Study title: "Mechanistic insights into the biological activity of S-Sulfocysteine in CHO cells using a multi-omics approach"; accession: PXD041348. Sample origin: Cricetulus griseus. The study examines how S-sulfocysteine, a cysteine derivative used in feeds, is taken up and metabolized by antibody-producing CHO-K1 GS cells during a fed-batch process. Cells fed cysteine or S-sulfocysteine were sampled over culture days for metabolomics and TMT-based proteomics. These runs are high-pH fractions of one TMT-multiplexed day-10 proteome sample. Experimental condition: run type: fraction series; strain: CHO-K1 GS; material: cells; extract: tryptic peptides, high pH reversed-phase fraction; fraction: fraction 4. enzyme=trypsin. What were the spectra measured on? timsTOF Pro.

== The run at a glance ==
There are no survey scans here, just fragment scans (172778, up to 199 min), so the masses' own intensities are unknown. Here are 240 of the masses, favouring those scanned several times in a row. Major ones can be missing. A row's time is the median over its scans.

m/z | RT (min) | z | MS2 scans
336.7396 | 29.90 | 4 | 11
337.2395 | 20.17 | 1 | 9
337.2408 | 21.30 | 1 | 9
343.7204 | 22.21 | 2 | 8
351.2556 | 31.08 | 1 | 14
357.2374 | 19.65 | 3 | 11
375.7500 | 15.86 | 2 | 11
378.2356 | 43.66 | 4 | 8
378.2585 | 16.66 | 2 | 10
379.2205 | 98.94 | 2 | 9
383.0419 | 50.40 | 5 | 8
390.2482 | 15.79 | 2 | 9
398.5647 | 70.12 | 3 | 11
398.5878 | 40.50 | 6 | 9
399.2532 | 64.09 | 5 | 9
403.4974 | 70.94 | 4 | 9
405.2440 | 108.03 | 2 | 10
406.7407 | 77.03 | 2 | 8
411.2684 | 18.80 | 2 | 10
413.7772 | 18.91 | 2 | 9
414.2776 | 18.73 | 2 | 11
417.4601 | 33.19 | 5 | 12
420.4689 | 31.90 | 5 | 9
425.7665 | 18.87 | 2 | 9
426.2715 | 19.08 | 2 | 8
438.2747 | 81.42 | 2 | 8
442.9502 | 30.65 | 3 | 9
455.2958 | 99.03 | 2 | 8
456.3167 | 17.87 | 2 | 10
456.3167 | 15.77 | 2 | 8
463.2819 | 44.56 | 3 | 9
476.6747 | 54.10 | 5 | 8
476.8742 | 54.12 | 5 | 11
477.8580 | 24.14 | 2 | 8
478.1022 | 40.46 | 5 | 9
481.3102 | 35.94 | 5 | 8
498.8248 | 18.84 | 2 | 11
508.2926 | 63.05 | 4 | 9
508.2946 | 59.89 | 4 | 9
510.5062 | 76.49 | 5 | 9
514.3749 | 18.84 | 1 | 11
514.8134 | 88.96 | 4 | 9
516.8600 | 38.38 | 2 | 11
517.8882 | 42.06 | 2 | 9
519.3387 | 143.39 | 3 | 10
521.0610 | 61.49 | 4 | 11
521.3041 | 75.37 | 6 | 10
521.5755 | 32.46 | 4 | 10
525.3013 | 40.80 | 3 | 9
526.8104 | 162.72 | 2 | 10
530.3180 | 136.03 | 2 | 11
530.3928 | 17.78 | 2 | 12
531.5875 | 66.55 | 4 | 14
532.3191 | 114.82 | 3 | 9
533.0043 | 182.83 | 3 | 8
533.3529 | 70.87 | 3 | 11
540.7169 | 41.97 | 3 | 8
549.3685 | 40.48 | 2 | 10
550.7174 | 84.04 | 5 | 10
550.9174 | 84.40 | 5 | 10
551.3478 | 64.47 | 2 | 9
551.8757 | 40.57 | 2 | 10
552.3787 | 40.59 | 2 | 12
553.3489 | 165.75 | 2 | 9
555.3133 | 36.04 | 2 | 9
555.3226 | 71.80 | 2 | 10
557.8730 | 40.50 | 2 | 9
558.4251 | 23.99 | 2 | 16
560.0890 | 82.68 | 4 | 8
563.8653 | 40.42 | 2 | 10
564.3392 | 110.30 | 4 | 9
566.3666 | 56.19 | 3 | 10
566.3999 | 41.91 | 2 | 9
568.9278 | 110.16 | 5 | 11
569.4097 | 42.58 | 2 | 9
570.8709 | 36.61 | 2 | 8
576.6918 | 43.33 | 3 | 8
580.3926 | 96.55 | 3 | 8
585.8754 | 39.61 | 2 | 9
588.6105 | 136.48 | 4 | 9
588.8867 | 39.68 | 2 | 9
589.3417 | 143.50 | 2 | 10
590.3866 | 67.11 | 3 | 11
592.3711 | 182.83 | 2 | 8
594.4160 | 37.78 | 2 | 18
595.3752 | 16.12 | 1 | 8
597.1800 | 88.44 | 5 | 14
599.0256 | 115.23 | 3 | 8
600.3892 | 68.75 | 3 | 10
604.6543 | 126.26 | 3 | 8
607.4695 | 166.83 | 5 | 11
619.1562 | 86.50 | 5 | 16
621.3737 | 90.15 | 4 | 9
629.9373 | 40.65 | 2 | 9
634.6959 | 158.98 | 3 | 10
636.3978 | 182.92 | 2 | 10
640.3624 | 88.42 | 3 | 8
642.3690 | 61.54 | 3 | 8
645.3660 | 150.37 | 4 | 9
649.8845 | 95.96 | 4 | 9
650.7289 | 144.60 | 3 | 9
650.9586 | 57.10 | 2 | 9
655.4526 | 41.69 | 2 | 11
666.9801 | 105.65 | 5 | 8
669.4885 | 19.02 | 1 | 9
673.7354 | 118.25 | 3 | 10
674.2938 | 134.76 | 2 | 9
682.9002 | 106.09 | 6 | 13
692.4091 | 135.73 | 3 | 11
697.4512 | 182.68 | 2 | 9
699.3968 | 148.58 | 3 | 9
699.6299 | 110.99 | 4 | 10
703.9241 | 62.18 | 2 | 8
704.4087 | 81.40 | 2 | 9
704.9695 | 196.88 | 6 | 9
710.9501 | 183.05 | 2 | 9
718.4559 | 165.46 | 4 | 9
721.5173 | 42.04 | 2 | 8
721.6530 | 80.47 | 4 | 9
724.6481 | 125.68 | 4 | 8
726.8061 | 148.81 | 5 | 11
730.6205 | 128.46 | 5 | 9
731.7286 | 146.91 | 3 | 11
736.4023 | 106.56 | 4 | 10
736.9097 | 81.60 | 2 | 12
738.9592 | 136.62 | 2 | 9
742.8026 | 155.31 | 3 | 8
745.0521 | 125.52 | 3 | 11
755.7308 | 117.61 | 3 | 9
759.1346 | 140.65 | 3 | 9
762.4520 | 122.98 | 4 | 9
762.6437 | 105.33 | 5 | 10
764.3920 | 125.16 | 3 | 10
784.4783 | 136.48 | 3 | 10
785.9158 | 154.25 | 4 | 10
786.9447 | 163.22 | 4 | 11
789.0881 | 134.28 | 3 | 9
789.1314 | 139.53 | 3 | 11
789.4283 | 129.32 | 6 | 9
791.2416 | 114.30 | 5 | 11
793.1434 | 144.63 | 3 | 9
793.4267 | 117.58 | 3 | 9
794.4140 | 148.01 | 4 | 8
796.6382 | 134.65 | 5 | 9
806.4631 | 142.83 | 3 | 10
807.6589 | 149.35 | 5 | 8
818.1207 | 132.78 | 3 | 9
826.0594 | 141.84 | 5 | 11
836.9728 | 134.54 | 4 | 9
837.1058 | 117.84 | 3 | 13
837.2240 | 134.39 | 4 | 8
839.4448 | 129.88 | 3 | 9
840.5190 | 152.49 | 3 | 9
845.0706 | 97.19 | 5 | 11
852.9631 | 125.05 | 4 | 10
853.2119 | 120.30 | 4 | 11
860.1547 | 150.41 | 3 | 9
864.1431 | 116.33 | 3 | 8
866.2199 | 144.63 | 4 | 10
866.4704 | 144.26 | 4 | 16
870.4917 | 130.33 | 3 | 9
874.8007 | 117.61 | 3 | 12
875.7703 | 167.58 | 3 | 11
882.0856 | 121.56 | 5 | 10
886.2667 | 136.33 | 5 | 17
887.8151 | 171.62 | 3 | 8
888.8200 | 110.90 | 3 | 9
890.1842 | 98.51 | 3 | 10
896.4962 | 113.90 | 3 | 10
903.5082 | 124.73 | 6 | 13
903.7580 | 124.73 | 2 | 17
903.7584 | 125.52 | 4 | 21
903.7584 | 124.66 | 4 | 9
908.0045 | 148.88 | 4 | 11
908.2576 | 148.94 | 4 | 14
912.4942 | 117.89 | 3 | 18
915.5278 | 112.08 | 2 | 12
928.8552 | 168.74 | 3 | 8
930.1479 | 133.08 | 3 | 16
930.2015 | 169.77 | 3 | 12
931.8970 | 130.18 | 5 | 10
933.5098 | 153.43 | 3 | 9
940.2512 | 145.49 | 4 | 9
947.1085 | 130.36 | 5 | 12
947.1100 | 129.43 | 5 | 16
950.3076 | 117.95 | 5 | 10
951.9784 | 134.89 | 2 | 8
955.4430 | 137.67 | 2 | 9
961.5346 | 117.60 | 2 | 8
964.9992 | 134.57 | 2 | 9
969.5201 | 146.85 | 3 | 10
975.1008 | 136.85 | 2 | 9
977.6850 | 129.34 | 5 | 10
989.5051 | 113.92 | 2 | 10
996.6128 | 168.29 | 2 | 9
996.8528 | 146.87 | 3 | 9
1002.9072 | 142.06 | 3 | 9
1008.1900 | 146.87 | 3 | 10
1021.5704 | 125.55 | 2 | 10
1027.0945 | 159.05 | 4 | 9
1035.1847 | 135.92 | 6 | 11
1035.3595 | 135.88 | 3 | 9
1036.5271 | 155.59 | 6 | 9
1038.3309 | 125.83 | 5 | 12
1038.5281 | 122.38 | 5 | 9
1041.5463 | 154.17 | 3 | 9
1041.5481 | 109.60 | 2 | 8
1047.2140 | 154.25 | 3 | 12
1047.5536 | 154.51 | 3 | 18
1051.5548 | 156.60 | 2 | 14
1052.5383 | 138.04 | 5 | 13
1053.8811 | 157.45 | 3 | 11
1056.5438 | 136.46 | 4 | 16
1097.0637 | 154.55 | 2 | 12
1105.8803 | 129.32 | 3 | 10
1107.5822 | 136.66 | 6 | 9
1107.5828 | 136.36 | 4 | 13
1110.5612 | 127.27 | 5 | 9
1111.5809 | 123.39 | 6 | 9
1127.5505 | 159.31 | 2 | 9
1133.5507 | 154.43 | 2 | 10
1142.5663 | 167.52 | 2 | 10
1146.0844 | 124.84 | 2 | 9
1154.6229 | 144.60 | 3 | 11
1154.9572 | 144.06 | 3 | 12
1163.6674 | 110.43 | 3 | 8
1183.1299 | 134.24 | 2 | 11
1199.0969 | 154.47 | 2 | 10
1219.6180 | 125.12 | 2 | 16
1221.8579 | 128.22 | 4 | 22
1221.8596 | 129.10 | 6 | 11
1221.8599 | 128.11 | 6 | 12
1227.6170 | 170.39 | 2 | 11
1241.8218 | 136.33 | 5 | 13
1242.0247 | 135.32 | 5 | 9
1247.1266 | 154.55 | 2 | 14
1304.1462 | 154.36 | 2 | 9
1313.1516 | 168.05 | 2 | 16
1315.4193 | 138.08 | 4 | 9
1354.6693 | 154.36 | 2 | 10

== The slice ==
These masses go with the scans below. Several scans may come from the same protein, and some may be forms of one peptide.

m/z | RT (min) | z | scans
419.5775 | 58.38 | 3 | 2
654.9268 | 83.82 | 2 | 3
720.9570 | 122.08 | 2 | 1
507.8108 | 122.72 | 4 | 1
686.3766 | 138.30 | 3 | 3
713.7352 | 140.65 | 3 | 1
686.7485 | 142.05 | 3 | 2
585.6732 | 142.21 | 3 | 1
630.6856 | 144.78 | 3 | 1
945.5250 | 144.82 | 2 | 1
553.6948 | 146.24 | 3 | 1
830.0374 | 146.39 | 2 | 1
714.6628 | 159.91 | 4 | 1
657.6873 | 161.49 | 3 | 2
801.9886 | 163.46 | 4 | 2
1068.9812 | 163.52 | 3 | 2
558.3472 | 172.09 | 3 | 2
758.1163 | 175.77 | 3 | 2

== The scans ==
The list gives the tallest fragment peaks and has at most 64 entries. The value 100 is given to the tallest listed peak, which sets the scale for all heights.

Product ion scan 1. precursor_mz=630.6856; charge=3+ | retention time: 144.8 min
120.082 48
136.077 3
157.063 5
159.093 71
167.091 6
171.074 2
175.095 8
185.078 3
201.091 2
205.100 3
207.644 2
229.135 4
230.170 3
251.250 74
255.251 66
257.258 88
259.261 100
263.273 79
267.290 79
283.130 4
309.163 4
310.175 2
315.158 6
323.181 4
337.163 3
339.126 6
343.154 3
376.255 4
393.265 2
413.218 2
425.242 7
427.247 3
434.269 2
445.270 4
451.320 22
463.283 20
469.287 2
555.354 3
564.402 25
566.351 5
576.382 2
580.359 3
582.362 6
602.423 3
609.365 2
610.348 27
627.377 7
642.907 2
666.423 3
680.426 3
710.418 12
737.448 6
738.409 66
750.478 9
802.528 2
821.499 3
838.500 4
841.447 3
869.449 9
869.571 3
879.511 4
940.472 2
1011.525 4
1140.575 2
Marked peaks: 451.320: y1; 564.402: y2; 750.478: y3; 879.511: y4; 376.255: b1; 463.283: b2; 610.348: b3; 738.409: b4; 869.449: b5; 940.472: b6; 1011.525: b7; 1140.575: b8; 445.270: b2-H2O; 582.362: a3; 710.418: a4; 120.082: immonium F; 159.093: immonium W
Sequence: (+304.21)-ASFQMAAEWLK(+304.21), very high
Protein: Exportin-5 (Xpo5, G3HYU7)

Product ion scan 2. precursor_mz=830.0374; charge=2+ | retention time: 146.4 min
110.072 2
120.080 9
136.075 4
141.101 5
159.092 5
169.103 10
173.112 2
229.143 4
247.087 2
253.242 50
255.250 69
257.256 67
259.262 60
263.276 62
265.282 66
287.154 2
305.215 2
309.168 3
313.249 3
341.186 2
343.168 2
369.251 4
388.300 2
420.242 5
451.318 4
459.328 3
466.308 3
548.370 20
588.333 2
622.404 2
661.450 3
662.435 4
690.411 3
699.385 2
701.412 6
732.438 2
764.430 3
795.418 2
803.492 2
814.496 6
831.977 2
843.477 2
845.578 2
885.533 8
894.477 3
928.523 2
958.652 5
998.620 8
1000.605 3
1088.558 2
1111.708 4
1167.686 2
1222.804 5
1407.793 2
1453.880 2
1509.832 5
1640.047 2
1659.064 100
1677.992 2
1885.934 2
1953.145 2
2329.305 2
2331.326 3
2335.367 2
Marked peaks: 451.318: y1; 548.370: y2; 661.450: y3; 845.578: y5; 958.652: y6; 420.242: b1; 588.333: b3; 701.412: b4; 814.496: b5; 885.533: b6; 998.620: b7; 1111.708: b8; 1222.804: y9-NH3; 1659.064: precursor; 305.215: intact tag
Sequence: (+304.21)-DPALLAIIPK(+304.21), high
Protein: Exportin-5 (Xpo5, G3HYU7)

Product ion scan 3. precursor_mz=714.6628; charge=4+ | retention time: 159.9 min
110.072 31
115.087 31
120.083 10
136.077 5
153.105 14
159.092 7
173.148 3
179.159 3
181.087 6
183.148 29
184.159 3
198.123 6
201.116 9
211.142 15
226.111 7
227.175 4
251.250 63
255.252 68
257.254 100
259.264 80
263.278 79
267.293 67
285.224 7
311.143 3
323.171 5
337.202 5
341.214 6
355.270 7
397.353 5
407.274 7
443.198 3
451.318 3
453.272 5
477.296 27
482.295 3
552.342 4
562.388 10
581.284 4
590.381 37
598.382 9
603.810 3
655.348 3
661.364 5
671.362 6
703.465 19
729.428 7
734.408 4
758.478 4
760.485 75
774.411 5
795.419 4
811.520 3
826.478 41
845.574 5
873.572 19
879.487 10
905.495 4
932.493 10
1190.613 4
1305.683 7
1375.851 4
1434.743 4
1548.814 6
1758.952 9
Marked peaks: 451.318: y1; 598.382: y2; 729.428: y3; 826.478: y4; 603.810: y7^2; 1305.683: y8; 1434.743: y9; 774.411: y10^2; 879.487: y12^2; 477.296: b2; 590.381: b3; 703.465: b4; 760.485: b5; 873.572: b6; 562.388: a3; 845.574: a6; 323.171: PQP internal; 453.272: PLLE internal; 110.072: immonium H; 120.083: immonium F
Sequence: (+304.21)-TAILGLPQPLLEVNEHPMFK(+304.21), very high
Protein: Exportin-5 (Xpo5, G3HYU7)

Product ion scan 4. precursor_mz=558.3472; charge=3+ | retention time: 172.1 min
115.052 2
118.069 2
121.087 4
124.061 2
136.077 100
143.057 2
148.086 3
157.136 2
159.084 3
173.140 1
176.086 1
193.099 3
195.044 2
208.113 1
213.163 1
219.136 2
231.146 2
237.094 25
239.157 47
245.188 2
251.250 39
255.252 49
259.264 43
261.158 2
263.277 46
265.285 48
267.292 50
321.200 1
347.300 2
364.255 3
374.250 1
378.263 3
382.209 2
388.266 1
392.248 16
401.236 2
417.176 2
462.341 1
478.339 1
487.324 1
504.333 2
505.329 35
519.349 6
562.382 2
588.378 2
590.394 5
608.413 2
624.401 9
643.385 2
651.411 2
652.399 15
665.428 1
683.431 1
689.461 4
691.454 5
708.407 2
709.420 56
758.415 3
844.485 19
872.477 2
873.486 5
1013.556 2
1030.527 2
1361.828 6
Marked peaks: 643.385: y5; 758.415: y6; 519.349: b2; 590.394: b3; 689.461: b4; 378.263: a1; 562.382: a3
Sequence: (+304.21)-TLAVLLDNILQR, high
Protein: Alpha-1,6-mannosylglycoprotein 6-beta-N-acetylglucosaminyltransferase A (MGAT5, P97259)

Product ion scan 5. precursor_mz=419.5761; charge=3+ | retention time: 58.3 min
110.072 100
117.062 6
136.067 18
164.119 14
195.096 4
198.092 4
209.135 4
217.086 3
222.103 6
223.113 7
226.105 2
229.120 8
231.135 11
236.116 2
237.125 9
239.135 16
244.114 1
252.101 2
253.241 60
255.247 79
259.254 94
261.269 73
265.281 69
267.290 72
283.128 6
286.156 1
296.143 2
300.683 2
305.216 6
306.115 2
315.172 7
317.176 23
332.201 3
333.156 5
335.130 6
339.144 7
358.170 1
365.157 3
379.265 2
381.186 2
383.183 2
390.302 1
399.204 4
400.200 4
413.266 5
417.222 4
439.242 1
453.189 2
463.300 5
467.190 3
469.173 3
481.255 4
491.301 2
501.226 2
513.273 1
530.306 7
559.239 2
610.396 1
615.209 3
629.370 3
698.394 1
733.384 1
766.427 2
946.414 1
Marked peaks: 417.222: y3; 530.306: y4; 629.370: y5; 766.427: y6; 491.301: b1; 286.156: y2-NH3; 400.200: y3-NH3; 513.273: y4-NH3; 463.300: a1; 110.072: immonium H; 305.216: intact tag
Sequence: (+304.21)-WHVINQR, high
Protein: Exportin-5 (Xpo5, G3HYU7)

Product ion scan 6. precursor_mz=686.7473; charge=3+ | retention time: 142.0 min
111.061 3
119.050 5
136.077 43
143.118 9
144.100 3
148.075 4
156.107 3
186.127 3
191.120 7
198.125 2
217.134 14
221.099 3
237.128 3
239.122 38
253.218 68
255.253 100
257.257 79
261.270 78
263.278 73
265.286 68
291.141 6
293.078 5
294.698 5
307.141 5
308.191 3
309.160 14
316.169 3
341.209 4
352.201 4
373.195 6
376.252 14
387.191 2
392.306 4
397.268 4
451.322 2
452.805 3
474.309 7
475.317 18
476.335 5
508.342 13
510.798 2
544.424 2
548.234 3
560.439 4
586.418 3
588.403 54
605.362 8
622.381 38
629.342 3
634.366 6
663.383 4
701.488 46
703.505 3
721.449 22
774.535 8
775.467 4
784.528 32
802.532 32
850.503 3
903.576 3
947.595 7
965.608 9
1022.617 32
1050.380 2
Marked peaks: 451.322: y1; 508.342: y2; 622.381: y3; 721.449: y4; 376.252: b1; 475.317: b2; 588.403: b3; 701.488: b4; 802.532: b5; 965.608: b6; 1022.617: b7; 605.362: y3-NH3; 775.467: y5-NH3; 784.528: b5-H2O; 947.595: b6-H2O; 774.535: a5; 136.077: immonium Y
Sequence: (+304.21)-AVLITYGPFAVNGK(+304.21), very high
Protein: Methyltransferase-like 26 (Mettl26, G3HBT8)

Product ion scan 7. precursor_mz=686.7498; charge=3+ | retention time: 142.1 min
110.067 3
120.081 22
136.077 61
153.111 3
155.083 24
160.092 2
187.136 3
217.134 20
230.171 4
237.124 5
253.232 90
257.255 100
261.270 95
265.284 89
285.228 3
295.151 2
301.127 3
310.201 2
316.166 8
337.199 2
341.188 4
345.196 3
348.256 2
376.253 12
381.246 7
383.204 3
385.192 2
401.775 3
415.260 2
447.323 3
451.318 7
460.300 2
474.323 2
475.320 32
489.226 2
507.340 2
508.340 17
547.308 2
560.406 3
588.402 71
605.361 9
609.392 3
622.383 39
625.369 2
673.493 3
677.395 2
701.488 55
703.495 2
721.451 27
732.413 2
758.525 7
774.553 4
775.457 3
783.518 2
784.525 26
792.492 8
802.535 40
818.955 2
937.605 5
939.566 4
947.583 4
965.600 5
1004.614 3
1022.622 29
Same precursor as scan 6 and at about the same time. Shared peaks include that scan's b4, b5, b6, b7, y1, y2, y3 and y4.
Marked peaks: 451.318: y1; 508.340: y2; 622.383: y3; 721.451: y4; 792.492: y5; 939.566: y6; 376.253: b1; 475.320: b2; 588.402: b3; 701.488: b4; 802.535: b5; 965.600: b6; 1022.622: b7; 605.361: y3-NH3; 775.457: y5-NH3; 784.525: b5-H2O; 947.583: b6-H2O; 1004.614: b7-H2O; 348.256: a1; 447.323: a2; 560.406: a3; 673.493: a4; 937.605: a6; 155.083: GP internal; 316.166: PFA internal; 120.081: immonium F; 136.077: immonium Y
Sequence: (+304.21)-AVLITYGPFAVNGK(+304.21), very high
Protein: Methyltransferase-like 26 (Mettl26, G3HBT8)

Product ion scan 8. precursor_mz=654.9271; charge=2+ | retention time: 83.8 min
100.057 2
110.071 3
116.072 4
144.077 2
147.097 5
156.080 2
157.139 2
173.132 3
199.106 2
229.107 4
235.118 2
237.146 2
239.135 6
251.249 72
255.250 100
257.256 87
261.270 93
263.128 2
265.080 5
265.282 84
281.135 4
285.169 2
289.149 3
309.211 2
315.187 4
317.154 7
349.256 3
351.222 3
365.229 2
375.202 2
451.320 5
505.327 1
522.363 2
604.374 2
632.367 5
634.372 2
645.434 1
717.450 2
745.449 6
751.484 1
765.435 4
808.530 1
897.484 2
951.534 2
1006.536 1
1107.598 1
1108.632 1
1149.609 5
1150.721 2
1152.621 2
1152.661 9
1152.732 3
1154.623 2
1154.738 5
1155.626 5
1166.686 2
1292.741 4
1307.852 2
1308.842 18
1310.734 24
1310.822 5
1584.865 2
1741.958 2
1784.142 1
Marked peaks: 451.320: y1; 632.367: b4; 745.449: b5; 604.374: a4; 1308.842: precursor
Sequence: (+304.21)-AAGQLLK(+304.21), high
Protein: Methyltransferase-like 26 (Mettl26, G3HBT8)

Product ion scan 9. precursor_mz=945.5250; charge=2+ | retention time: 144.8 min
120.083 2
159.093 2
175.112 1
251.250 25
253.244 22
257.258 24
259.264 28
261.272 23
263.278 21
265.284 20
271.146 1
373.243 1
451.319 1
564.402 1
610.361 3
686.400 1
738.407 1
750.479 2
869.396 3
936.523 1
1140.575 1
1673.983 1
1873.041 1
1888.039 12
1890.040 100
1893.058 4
The same neutral mass as scan 1, in a different charge state and at about the same time. The peaks in common include scan 1's b4, b8, y1, y2 and y3.
Marked peaks: 451.319: y1; 564.402: y2; 750.479: y3; 738.407: b4; 1140.575: b8; 936.523: precursor-H2O^2; 1890.040: precursor; 120.083: immonium F; 159.093: immonium W
Sequence: (+304.21)-ASFQMAAEWLK(+304.21), high
Protein: Exportin-5 (Xpo5, G3HYU7)

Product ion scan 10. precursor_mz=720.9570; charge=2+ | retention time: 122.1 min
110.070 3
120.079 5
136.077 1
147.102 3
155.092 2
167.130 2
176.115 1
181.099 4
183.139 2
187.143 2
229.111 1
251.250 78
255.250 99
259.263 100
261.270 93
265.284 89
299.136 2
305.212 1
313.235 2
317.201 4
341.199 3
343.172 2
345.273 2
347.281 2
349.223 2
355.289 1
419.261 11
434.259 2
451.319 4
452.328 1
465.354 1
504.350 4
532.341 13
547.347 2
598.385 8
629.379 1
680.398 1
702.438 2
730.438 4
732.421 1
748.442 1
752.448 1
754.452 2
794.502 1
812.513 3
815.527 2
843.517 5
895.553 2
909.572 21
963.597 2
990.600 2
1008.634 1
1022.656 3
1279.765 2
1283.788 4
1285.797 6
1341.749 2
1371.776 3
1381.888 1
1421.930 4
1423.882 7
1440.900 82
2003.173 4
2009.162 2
Marked peaks: 451.319: y1; 598.385: y2; 812.513: y4; 909.572: y5; 1022.656: y6; 419.261: b1; 532.341: b2; 730.438: b4; 843.517: b5; 990.600: b6; 794.502: y4-H2O; 504.350: a2; 815.527: a5; 1440.900: precursor; 120.079: immonium F; 305.212: intact tag
Sequence: (+304.21)-NLPTLFK(+304.21), high
Protein: Exportin-5 (Xpo5, G3HYU7)

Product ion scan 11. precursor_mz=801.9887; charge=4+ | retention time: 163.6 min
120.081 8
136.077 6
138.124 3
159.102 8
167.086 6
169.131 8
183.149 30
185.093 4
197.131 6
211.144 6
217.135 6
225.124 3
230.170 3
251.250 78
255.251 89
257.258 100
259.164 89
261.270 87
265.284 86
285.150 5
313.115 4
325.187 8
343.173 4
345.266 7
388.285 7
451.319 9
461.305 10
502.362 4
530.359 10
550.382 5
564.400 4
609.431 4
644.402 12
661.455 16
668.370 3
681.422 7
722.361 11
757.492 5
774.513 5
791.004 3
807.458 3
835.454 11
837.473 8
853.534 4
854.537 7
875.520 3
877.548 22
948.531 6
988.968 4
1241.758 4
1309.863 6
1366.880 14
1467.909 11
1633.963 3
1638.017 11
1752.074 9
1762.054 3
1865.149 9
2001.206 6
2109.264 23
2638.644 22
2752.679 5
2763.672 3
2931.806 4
Marked peaks: 451.319: y1; 550.382: y2; 681.422: y3; 877.548: y5; 1309.863: y6; 1366.880: y7; 1467.909: y8; 791.004: y9^2; 1638.017: y10; 1752.074: y11; 1865.149: y12; 2109.264: y14; 2638.644: y16; 2752.679: y17; 948.531: b15^2; 225.124: b2-H2O; 120.081: immonium F
Sequence: (+42.01)-SLPLNPK(+304.21)PFLNGLTGK(+304.21)PVMVK(+304.21), very high
Protein: Small nuclear ribonucleoprotein F (Snrpf, A0A8C2QJJ1)

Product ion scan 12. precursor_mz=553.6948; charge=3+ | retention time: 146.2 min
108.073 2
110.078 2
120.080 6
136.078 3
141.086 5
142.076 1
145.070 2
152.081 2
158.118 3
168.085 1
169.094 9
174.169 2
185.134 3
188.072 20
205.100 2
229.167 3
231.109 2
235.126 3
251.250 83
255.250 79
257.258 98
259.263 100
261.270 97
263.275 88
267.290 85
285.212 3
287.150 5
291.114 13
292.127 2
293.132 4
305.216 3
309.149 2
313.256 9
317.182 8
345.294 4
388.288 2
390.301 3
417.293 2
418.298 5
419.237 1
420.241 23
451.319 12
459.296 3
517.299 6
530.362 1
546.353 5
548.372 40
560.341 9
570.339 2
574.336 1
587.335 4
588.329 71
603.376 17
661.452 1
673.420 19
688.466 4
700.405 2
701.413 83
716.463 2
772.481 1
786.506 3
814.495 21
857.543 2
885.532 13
Same neutral mass as scan 2, at another charge and at about the same time. The peaks in common include scan 2's b1, b3, b4, b5, b6, y1, y2 and y3.
Marked peaks: 451.319: y1; 548.372: y2; 661.452: y3; 420.241: b1; 517.299: b2; 588.329: b3; 701.413: b4; 814.495: b5; 885.532: b6; 530.362: y2-H2O; 560.341: a3; 673.420: a4; 786.506: a5; 857.543: a6; 305.216: intact tag
Sequence: (+304.21)-DPALLAIIPK(+304.21), very high
Protein: Exportin-5 (Xpo5, G3HYU7)

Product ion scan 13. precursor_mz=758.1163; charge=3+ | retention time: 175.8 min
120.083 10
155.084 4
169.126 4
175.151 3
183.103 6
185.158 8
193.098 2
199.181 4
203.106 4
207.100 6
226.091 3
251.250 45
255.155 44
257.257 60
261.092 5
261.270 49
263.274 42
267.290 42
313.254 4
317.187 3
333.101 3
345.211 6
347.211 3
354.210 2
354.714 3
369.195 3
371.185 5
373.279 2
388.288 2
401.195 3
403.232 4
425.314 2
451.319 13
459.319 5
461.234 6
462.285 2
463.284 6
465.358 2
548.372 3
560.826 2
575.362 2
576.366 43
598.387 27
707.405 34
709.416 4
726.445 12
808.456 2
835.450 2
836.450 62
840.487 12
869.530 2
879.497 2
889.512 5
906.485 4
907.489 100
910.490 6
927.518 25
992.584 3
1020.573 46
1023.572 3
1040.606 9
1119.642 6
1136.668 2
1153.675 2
Marked peaks: 451.319: y1; 598.387: y2; 726.445: y3; 840.487: y4; 927.518: y5; 1040.606: y6; 1153.675: y7; 463.284: b2; 576.366: b3; 707.405: b4; 836.450: b5; 907.489: b6; 1020.573: b7; 1119.642: b8; 709.416: y3-NH3; 910.490: y5-NH3; 1023.572: y6-NH3; 1136.668: y7-NH3; 548.372: a3; 808.456: a5; 879.497: a6; 261.092: ME internal; 120.083: immonium F
Sequence: (+304.21)-SALMEALVLISNQFK(+304.21), very high
Protein: Exportin-5 (Xpo5, G3HYU7)

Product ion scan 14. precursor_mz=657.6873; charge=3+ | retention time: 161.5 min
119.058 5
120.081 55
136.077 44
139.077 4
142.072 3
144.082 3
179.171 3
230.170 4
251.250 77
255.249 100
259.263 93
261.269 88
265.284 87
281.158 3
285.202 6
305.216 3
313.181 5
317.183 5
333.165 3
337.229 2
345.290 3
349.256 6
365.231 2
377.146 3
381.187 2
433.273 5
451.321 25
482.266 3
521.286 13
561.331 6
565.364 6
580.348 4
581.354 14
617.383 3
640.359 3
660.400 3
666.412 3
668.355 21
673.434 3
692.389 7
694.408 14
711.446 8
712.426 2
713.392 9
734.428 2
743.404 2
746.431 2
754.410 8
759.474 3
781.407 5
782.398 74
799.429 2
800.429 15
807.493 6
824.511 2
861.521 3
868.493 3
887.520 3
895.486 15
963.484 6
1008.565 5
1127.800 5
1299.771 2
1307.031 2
Marked peaks: 451.321: y1; 713.392: y3; 800.429: y4; 963.484: y5; 521.286: b2; 668.355: b3; 782.398: b4; 895.486: b5; 1008.565: b6; 640.359: a3; 377.146: DFN internal; 120.081: immonium F; 136.077: immonium Y; 305.216: intact tag
Sequence: (+304.21)-TDFNILYSMMK(+304.21), very high
Protein: Alpha-1,6-mannosylglycoprotein 6-beta-N-acetylglucosaminyltransferase A (MGAT5, P97259)

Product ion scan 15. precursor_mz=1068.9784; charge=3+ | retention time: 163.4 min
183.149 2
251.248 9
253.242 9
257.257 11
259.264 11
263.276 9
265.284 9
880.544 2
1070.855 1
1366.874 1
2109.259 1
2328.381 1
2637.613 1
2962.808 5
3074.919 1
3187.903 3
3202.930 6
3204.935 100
Marked peaks: 1366.874: y7; 2109.259: y14; 2962.808: y19; 2328.381: b16; 3204.935: precursor
Sequence: (+42.01)-SLPLNPK(+304.21)PFLNGLTGK(+304.21)PVMVK(+304.21), low; (+304.21)-EVHK(+304.21)MVVDSAYEVIK(+304.21)LK(+304.21), very low
Different peptides fit this precursor.
Protein: Small nuclear ribonucleoprotein F (Snrpf, A0A8C2QJJ1), if the peptide is right

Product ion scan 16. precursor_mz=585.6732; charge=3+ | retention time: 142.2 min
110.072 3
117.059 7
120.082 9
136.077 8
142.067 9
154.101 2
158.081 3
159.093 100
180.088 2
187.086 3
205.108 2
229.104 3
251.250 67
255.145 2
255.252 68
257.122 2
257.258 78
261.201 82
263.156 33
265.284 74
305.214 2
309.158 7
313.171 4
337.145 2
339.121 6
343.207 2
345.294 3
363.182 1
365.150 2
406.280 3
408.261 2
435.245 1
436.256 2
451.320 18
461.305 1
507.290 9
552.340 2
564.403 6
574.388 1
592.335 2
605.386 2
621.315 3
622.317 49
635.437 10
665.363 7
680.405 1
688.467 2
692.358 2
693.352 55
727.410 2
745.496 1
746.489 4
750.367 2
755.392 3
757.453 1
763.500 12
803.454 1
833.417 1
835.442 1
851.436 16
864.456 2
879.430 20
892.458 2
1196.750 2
Marked peaks: 451.320: y1; 564.403: y2; 635.437: y3; 763.500: y4; 436.256: b1; 507.290: b2; 622.317: b3; 693.352: b4; 879.430: b5; 408.261: a1; 665.363: a4; 851.436: a5; 159.093: immonium W; 305.214: intact tag
Sequence: (+304.21)-MADAWIQAIK(+304.21), very high
Protein: Alpha-1,6-mannosylglycoprotein 6-beta-N-acetylglucosaminyltransferase A (MGAT5, P97259)

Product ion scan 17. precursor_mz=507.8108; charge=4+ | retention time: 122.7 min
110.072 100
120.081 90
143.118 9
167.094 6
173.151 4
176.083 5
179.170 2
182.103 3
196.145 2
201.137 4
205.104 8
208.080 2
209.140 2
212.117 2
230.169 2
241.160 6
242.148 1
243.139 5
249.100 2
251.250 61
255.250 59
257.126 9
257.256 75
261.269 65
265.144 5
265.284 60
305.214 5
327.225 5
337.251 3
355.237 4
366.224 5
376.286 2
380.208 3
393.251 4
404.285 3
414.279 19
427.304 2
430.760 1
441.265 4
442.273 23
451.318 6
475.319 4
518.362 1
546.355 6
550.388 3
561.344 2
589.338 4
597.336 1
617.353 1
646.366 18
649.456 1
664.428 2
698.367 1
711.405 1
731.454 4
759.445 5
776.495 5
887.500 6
Marked peaks: 451.318: y1; 550.388: y2; 649.456: y3; 442.273: b1; 589.338: b2; 646.366: b3; 759.445: b4; 887.500: b5; 414.279: a1; 561.344: a2; 731.454: a4; 110.072: immonium H; 120.081: immonium F; 305.214: intact tag
Sequence: (+304.21)-HFGLQILEHVVK(+304.21), very high
Protein: Exportin-5 (Xpo5, G3HYU7)

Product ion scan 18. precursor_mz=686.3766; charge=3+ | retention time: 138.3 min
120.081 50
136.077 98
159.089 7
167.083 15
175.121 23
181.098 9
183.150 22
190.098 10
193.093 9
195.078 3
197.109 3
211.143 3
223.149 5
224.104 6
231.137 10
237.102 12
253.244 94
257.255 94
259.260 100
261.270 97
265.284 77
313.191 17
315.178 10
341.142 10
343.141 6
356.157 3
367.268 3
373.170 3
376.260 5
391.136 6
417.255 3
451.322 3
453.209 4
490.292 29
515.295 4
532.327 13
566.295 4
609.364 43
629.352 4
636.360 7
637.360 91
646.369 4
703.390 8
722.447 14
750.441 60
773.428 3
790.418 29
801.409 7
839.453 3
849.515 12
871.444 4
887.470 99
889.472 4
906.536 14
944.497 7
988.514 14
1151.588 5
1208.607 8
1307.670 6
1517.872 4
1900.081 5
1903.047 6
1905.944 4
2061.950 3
Marked peaks: 175.121: y1; 532.327: y4; 646.369: y5; 703.390: y6; 790.418: y7; 887.470: y8; 988.514: y9; 1151.588: y10; 1208.607: y11; 1307.670: y12; 490.292: b3; 637.360: b4; 750.441: b5; 849.515: b6; 906.536: b7; 515.295: y4-NH3; 629.352: y5-NH3; 315.178: y5-NH3^2; 609.364: a4; 722.447: a5; 183.150: PI-CO internal; 211.143: PI internal; 356.157: PSGN internal; 453.209: PSGNP internal; 566.295: PSGNPI internal; 120.081: immonium F; 136.077: immonium Y
Sequence: (+304.21)-AGGFLVGYTPSGNPIFR, very high
Protein: Exportin-5 (Xpo5, G3HYU7)

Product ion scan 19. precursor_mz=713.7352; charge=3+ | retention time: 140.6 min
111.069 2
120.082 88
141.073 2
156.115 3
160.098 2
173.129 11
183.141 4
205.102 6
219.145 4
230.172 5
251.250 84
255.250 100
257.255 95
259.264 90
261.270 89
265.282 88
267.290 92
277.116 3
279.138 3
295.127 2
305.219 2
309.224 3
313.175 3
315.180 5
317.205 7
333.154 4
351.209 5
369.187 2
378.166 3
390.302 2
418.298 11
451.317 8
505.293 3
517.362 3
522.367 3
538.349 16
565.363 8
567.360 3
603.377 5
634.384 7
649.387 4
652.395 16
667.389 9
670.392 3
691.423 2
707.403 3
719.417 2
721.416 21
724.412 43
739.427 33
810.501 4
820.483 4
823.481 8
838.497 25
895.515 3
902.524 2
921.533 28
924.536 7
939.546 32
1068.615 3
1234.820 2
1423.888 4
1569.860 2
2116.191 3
Marked peaks: 451.317: y1; 538.349: y2; 667.389: y3; 724.412: y4; 823.481: y5; 924.536: y6; 418.298: b1; 565.363: b2; 652.395: b3; 739.427: b4; 838.497: b5; 939.546: b6; 649.387: y3-H2O; 634.384: b3-H2O; 721.416: b4-H2O; 820.483: b5-H2O; 921.533: b6-H2O; 390.302: a1; 810.501: a5; 378.166: TFE internal; 120.082: immonium F
Sequence: (+304.21)-LFSSVTFETVGESK(+304.21), very high
Protein: Exportin-5 (Xpo5, G3HYU7)

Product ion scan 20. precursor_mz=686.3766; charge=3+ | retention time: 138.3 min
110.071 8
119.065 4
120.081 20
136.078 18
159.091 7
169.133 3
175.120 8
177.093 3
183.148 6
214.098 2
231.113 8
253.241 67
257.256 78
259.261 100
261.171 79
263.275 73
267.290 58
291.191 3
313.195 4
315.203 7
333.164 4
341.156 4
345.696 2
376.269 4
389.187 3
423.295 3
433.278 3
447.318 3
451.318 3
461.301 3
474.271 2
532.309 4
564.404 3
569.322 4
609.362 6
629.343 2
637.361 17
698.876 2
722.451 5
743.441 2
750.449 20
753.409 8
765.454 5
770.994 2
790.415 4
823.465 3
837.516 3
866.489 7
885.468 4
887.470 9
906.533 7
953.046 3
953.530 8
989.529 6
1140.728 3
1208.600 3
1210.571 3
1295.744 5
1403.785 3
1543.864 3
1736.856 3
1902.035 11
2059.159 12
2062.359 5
The same precursor as scan 18 and at about the same time. Recurring here: scan 18's b4, b5, b7, y1, y7, y8 and y11.
Marked peaks: 175.120: y1; 790.415: y7; 887.470: y8; 1208.600: y11; 433.278: b2; 637.361: b4; 750.449: b5; 906.533: b7; 629.343: y5-NH3; 609.362: a4; 722.451: a5; 120.081: immonium F; 136.078: immonium Y
Sequence: (+304.21)-AGGFLVGYTPSGNPIFR, high
Protein: Exportin-5 (Xpo5, G3HYU7)

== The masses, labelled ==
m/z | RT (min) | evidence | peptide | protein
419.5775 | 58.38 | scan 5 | (+304.21)-WHVINQR | Xpo5
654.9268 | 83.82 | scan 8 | (+304.21)-AAGQLLK(+304.21) | Mettl26
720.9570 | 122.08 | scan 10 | (+304.21)-NLPTLFK(+304.21) | Xpo5
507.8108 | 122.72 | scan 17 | (+304.21)-HFGLQILEHVVK(+304.21) | Xpo5
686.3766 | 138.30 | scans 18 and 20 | (+304.21)-AGGFLVGYTPSGNPIFR | Xpo5
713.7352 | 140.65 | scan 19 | (+304.21)-LFSSVTFETVGESK(+304.21) | Xpo5
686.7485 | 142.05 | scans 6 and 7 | (+304.21)-AVLITYGPFAVNGK(+304.21) | Mettl26
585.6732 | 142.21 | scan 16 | (+304.21)-MADAWIQAIK(+304.21) | MGAT5
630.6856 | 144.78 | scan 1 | (+304.21)-ASFQMAAEWLK(+304.21) | Xpo5
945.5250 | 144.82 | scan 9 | (+304.21)-ASFQMAAEWLK(+304.21) | Xpo5
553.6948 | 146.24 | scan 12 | (+304.21)-DPALLAIIPK(+304.21) | Xpo5
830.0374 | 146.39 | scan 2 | (+304.21)-DPALLAIIPK(+304.21) | Xpo5
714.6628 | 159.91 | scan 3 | (+304.21)-TAILGLPQPLLEVNEHPMFK(+304.21) | Xpo5
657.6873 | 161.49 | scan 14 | (+304.21)-TDFNILYSMMK(+304.21) | MGAT5
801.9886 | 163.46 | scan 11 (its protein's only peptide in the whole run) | (+42.01)-SLPLNPK(+304.21)PFLNGLTGK(+304.21)PVMVK(+304.21) | Snrpf (rests on one peptide)
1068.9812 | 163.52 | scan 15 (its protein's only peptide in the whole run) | (+42.01)-SLPLNPK(+304.21)PFLNGLTGK(+304.21)PVMVK(+304.21) (uncertain) | Snrpf, if the peptide is right (rests on one peptide)
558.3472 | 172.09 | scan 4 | (+304.21)-TLAVLLDNILQR | MGAT5
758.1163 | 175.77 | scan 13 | (+304.21)-SALMEALVLISNQFK(+304.21) | Xpo5

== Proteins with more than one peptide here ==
- Scans 1, 2, 3, 5, 9, 10, 12, 13, 17, 18, 19 and 20: 9 peptides of Exportin-5 (Xpo5, G3HYU7). These scans cover residues 65-76, 387-396, 457-467, 577-590, 646-660, 746-762, 811-830, 931-937 and 1174-1180 of its 1204 residues.
- Scans 4, 14 and 16: 3 peptides of Alpha-1,6-mannosylglycoprotein 6-beta-N-acetylglucosaminyltransferase A (MGAT5, P97259). These scans cover residues 85-96, 219-229 and 244-253 of its 740 residues.
- Scans 6, 7 and 8: 2 peptides of Methyltransferase-like 26 (Mettl26, G3HBT8). These scans cover residues 125-131 and 134-147 of its 204 residues.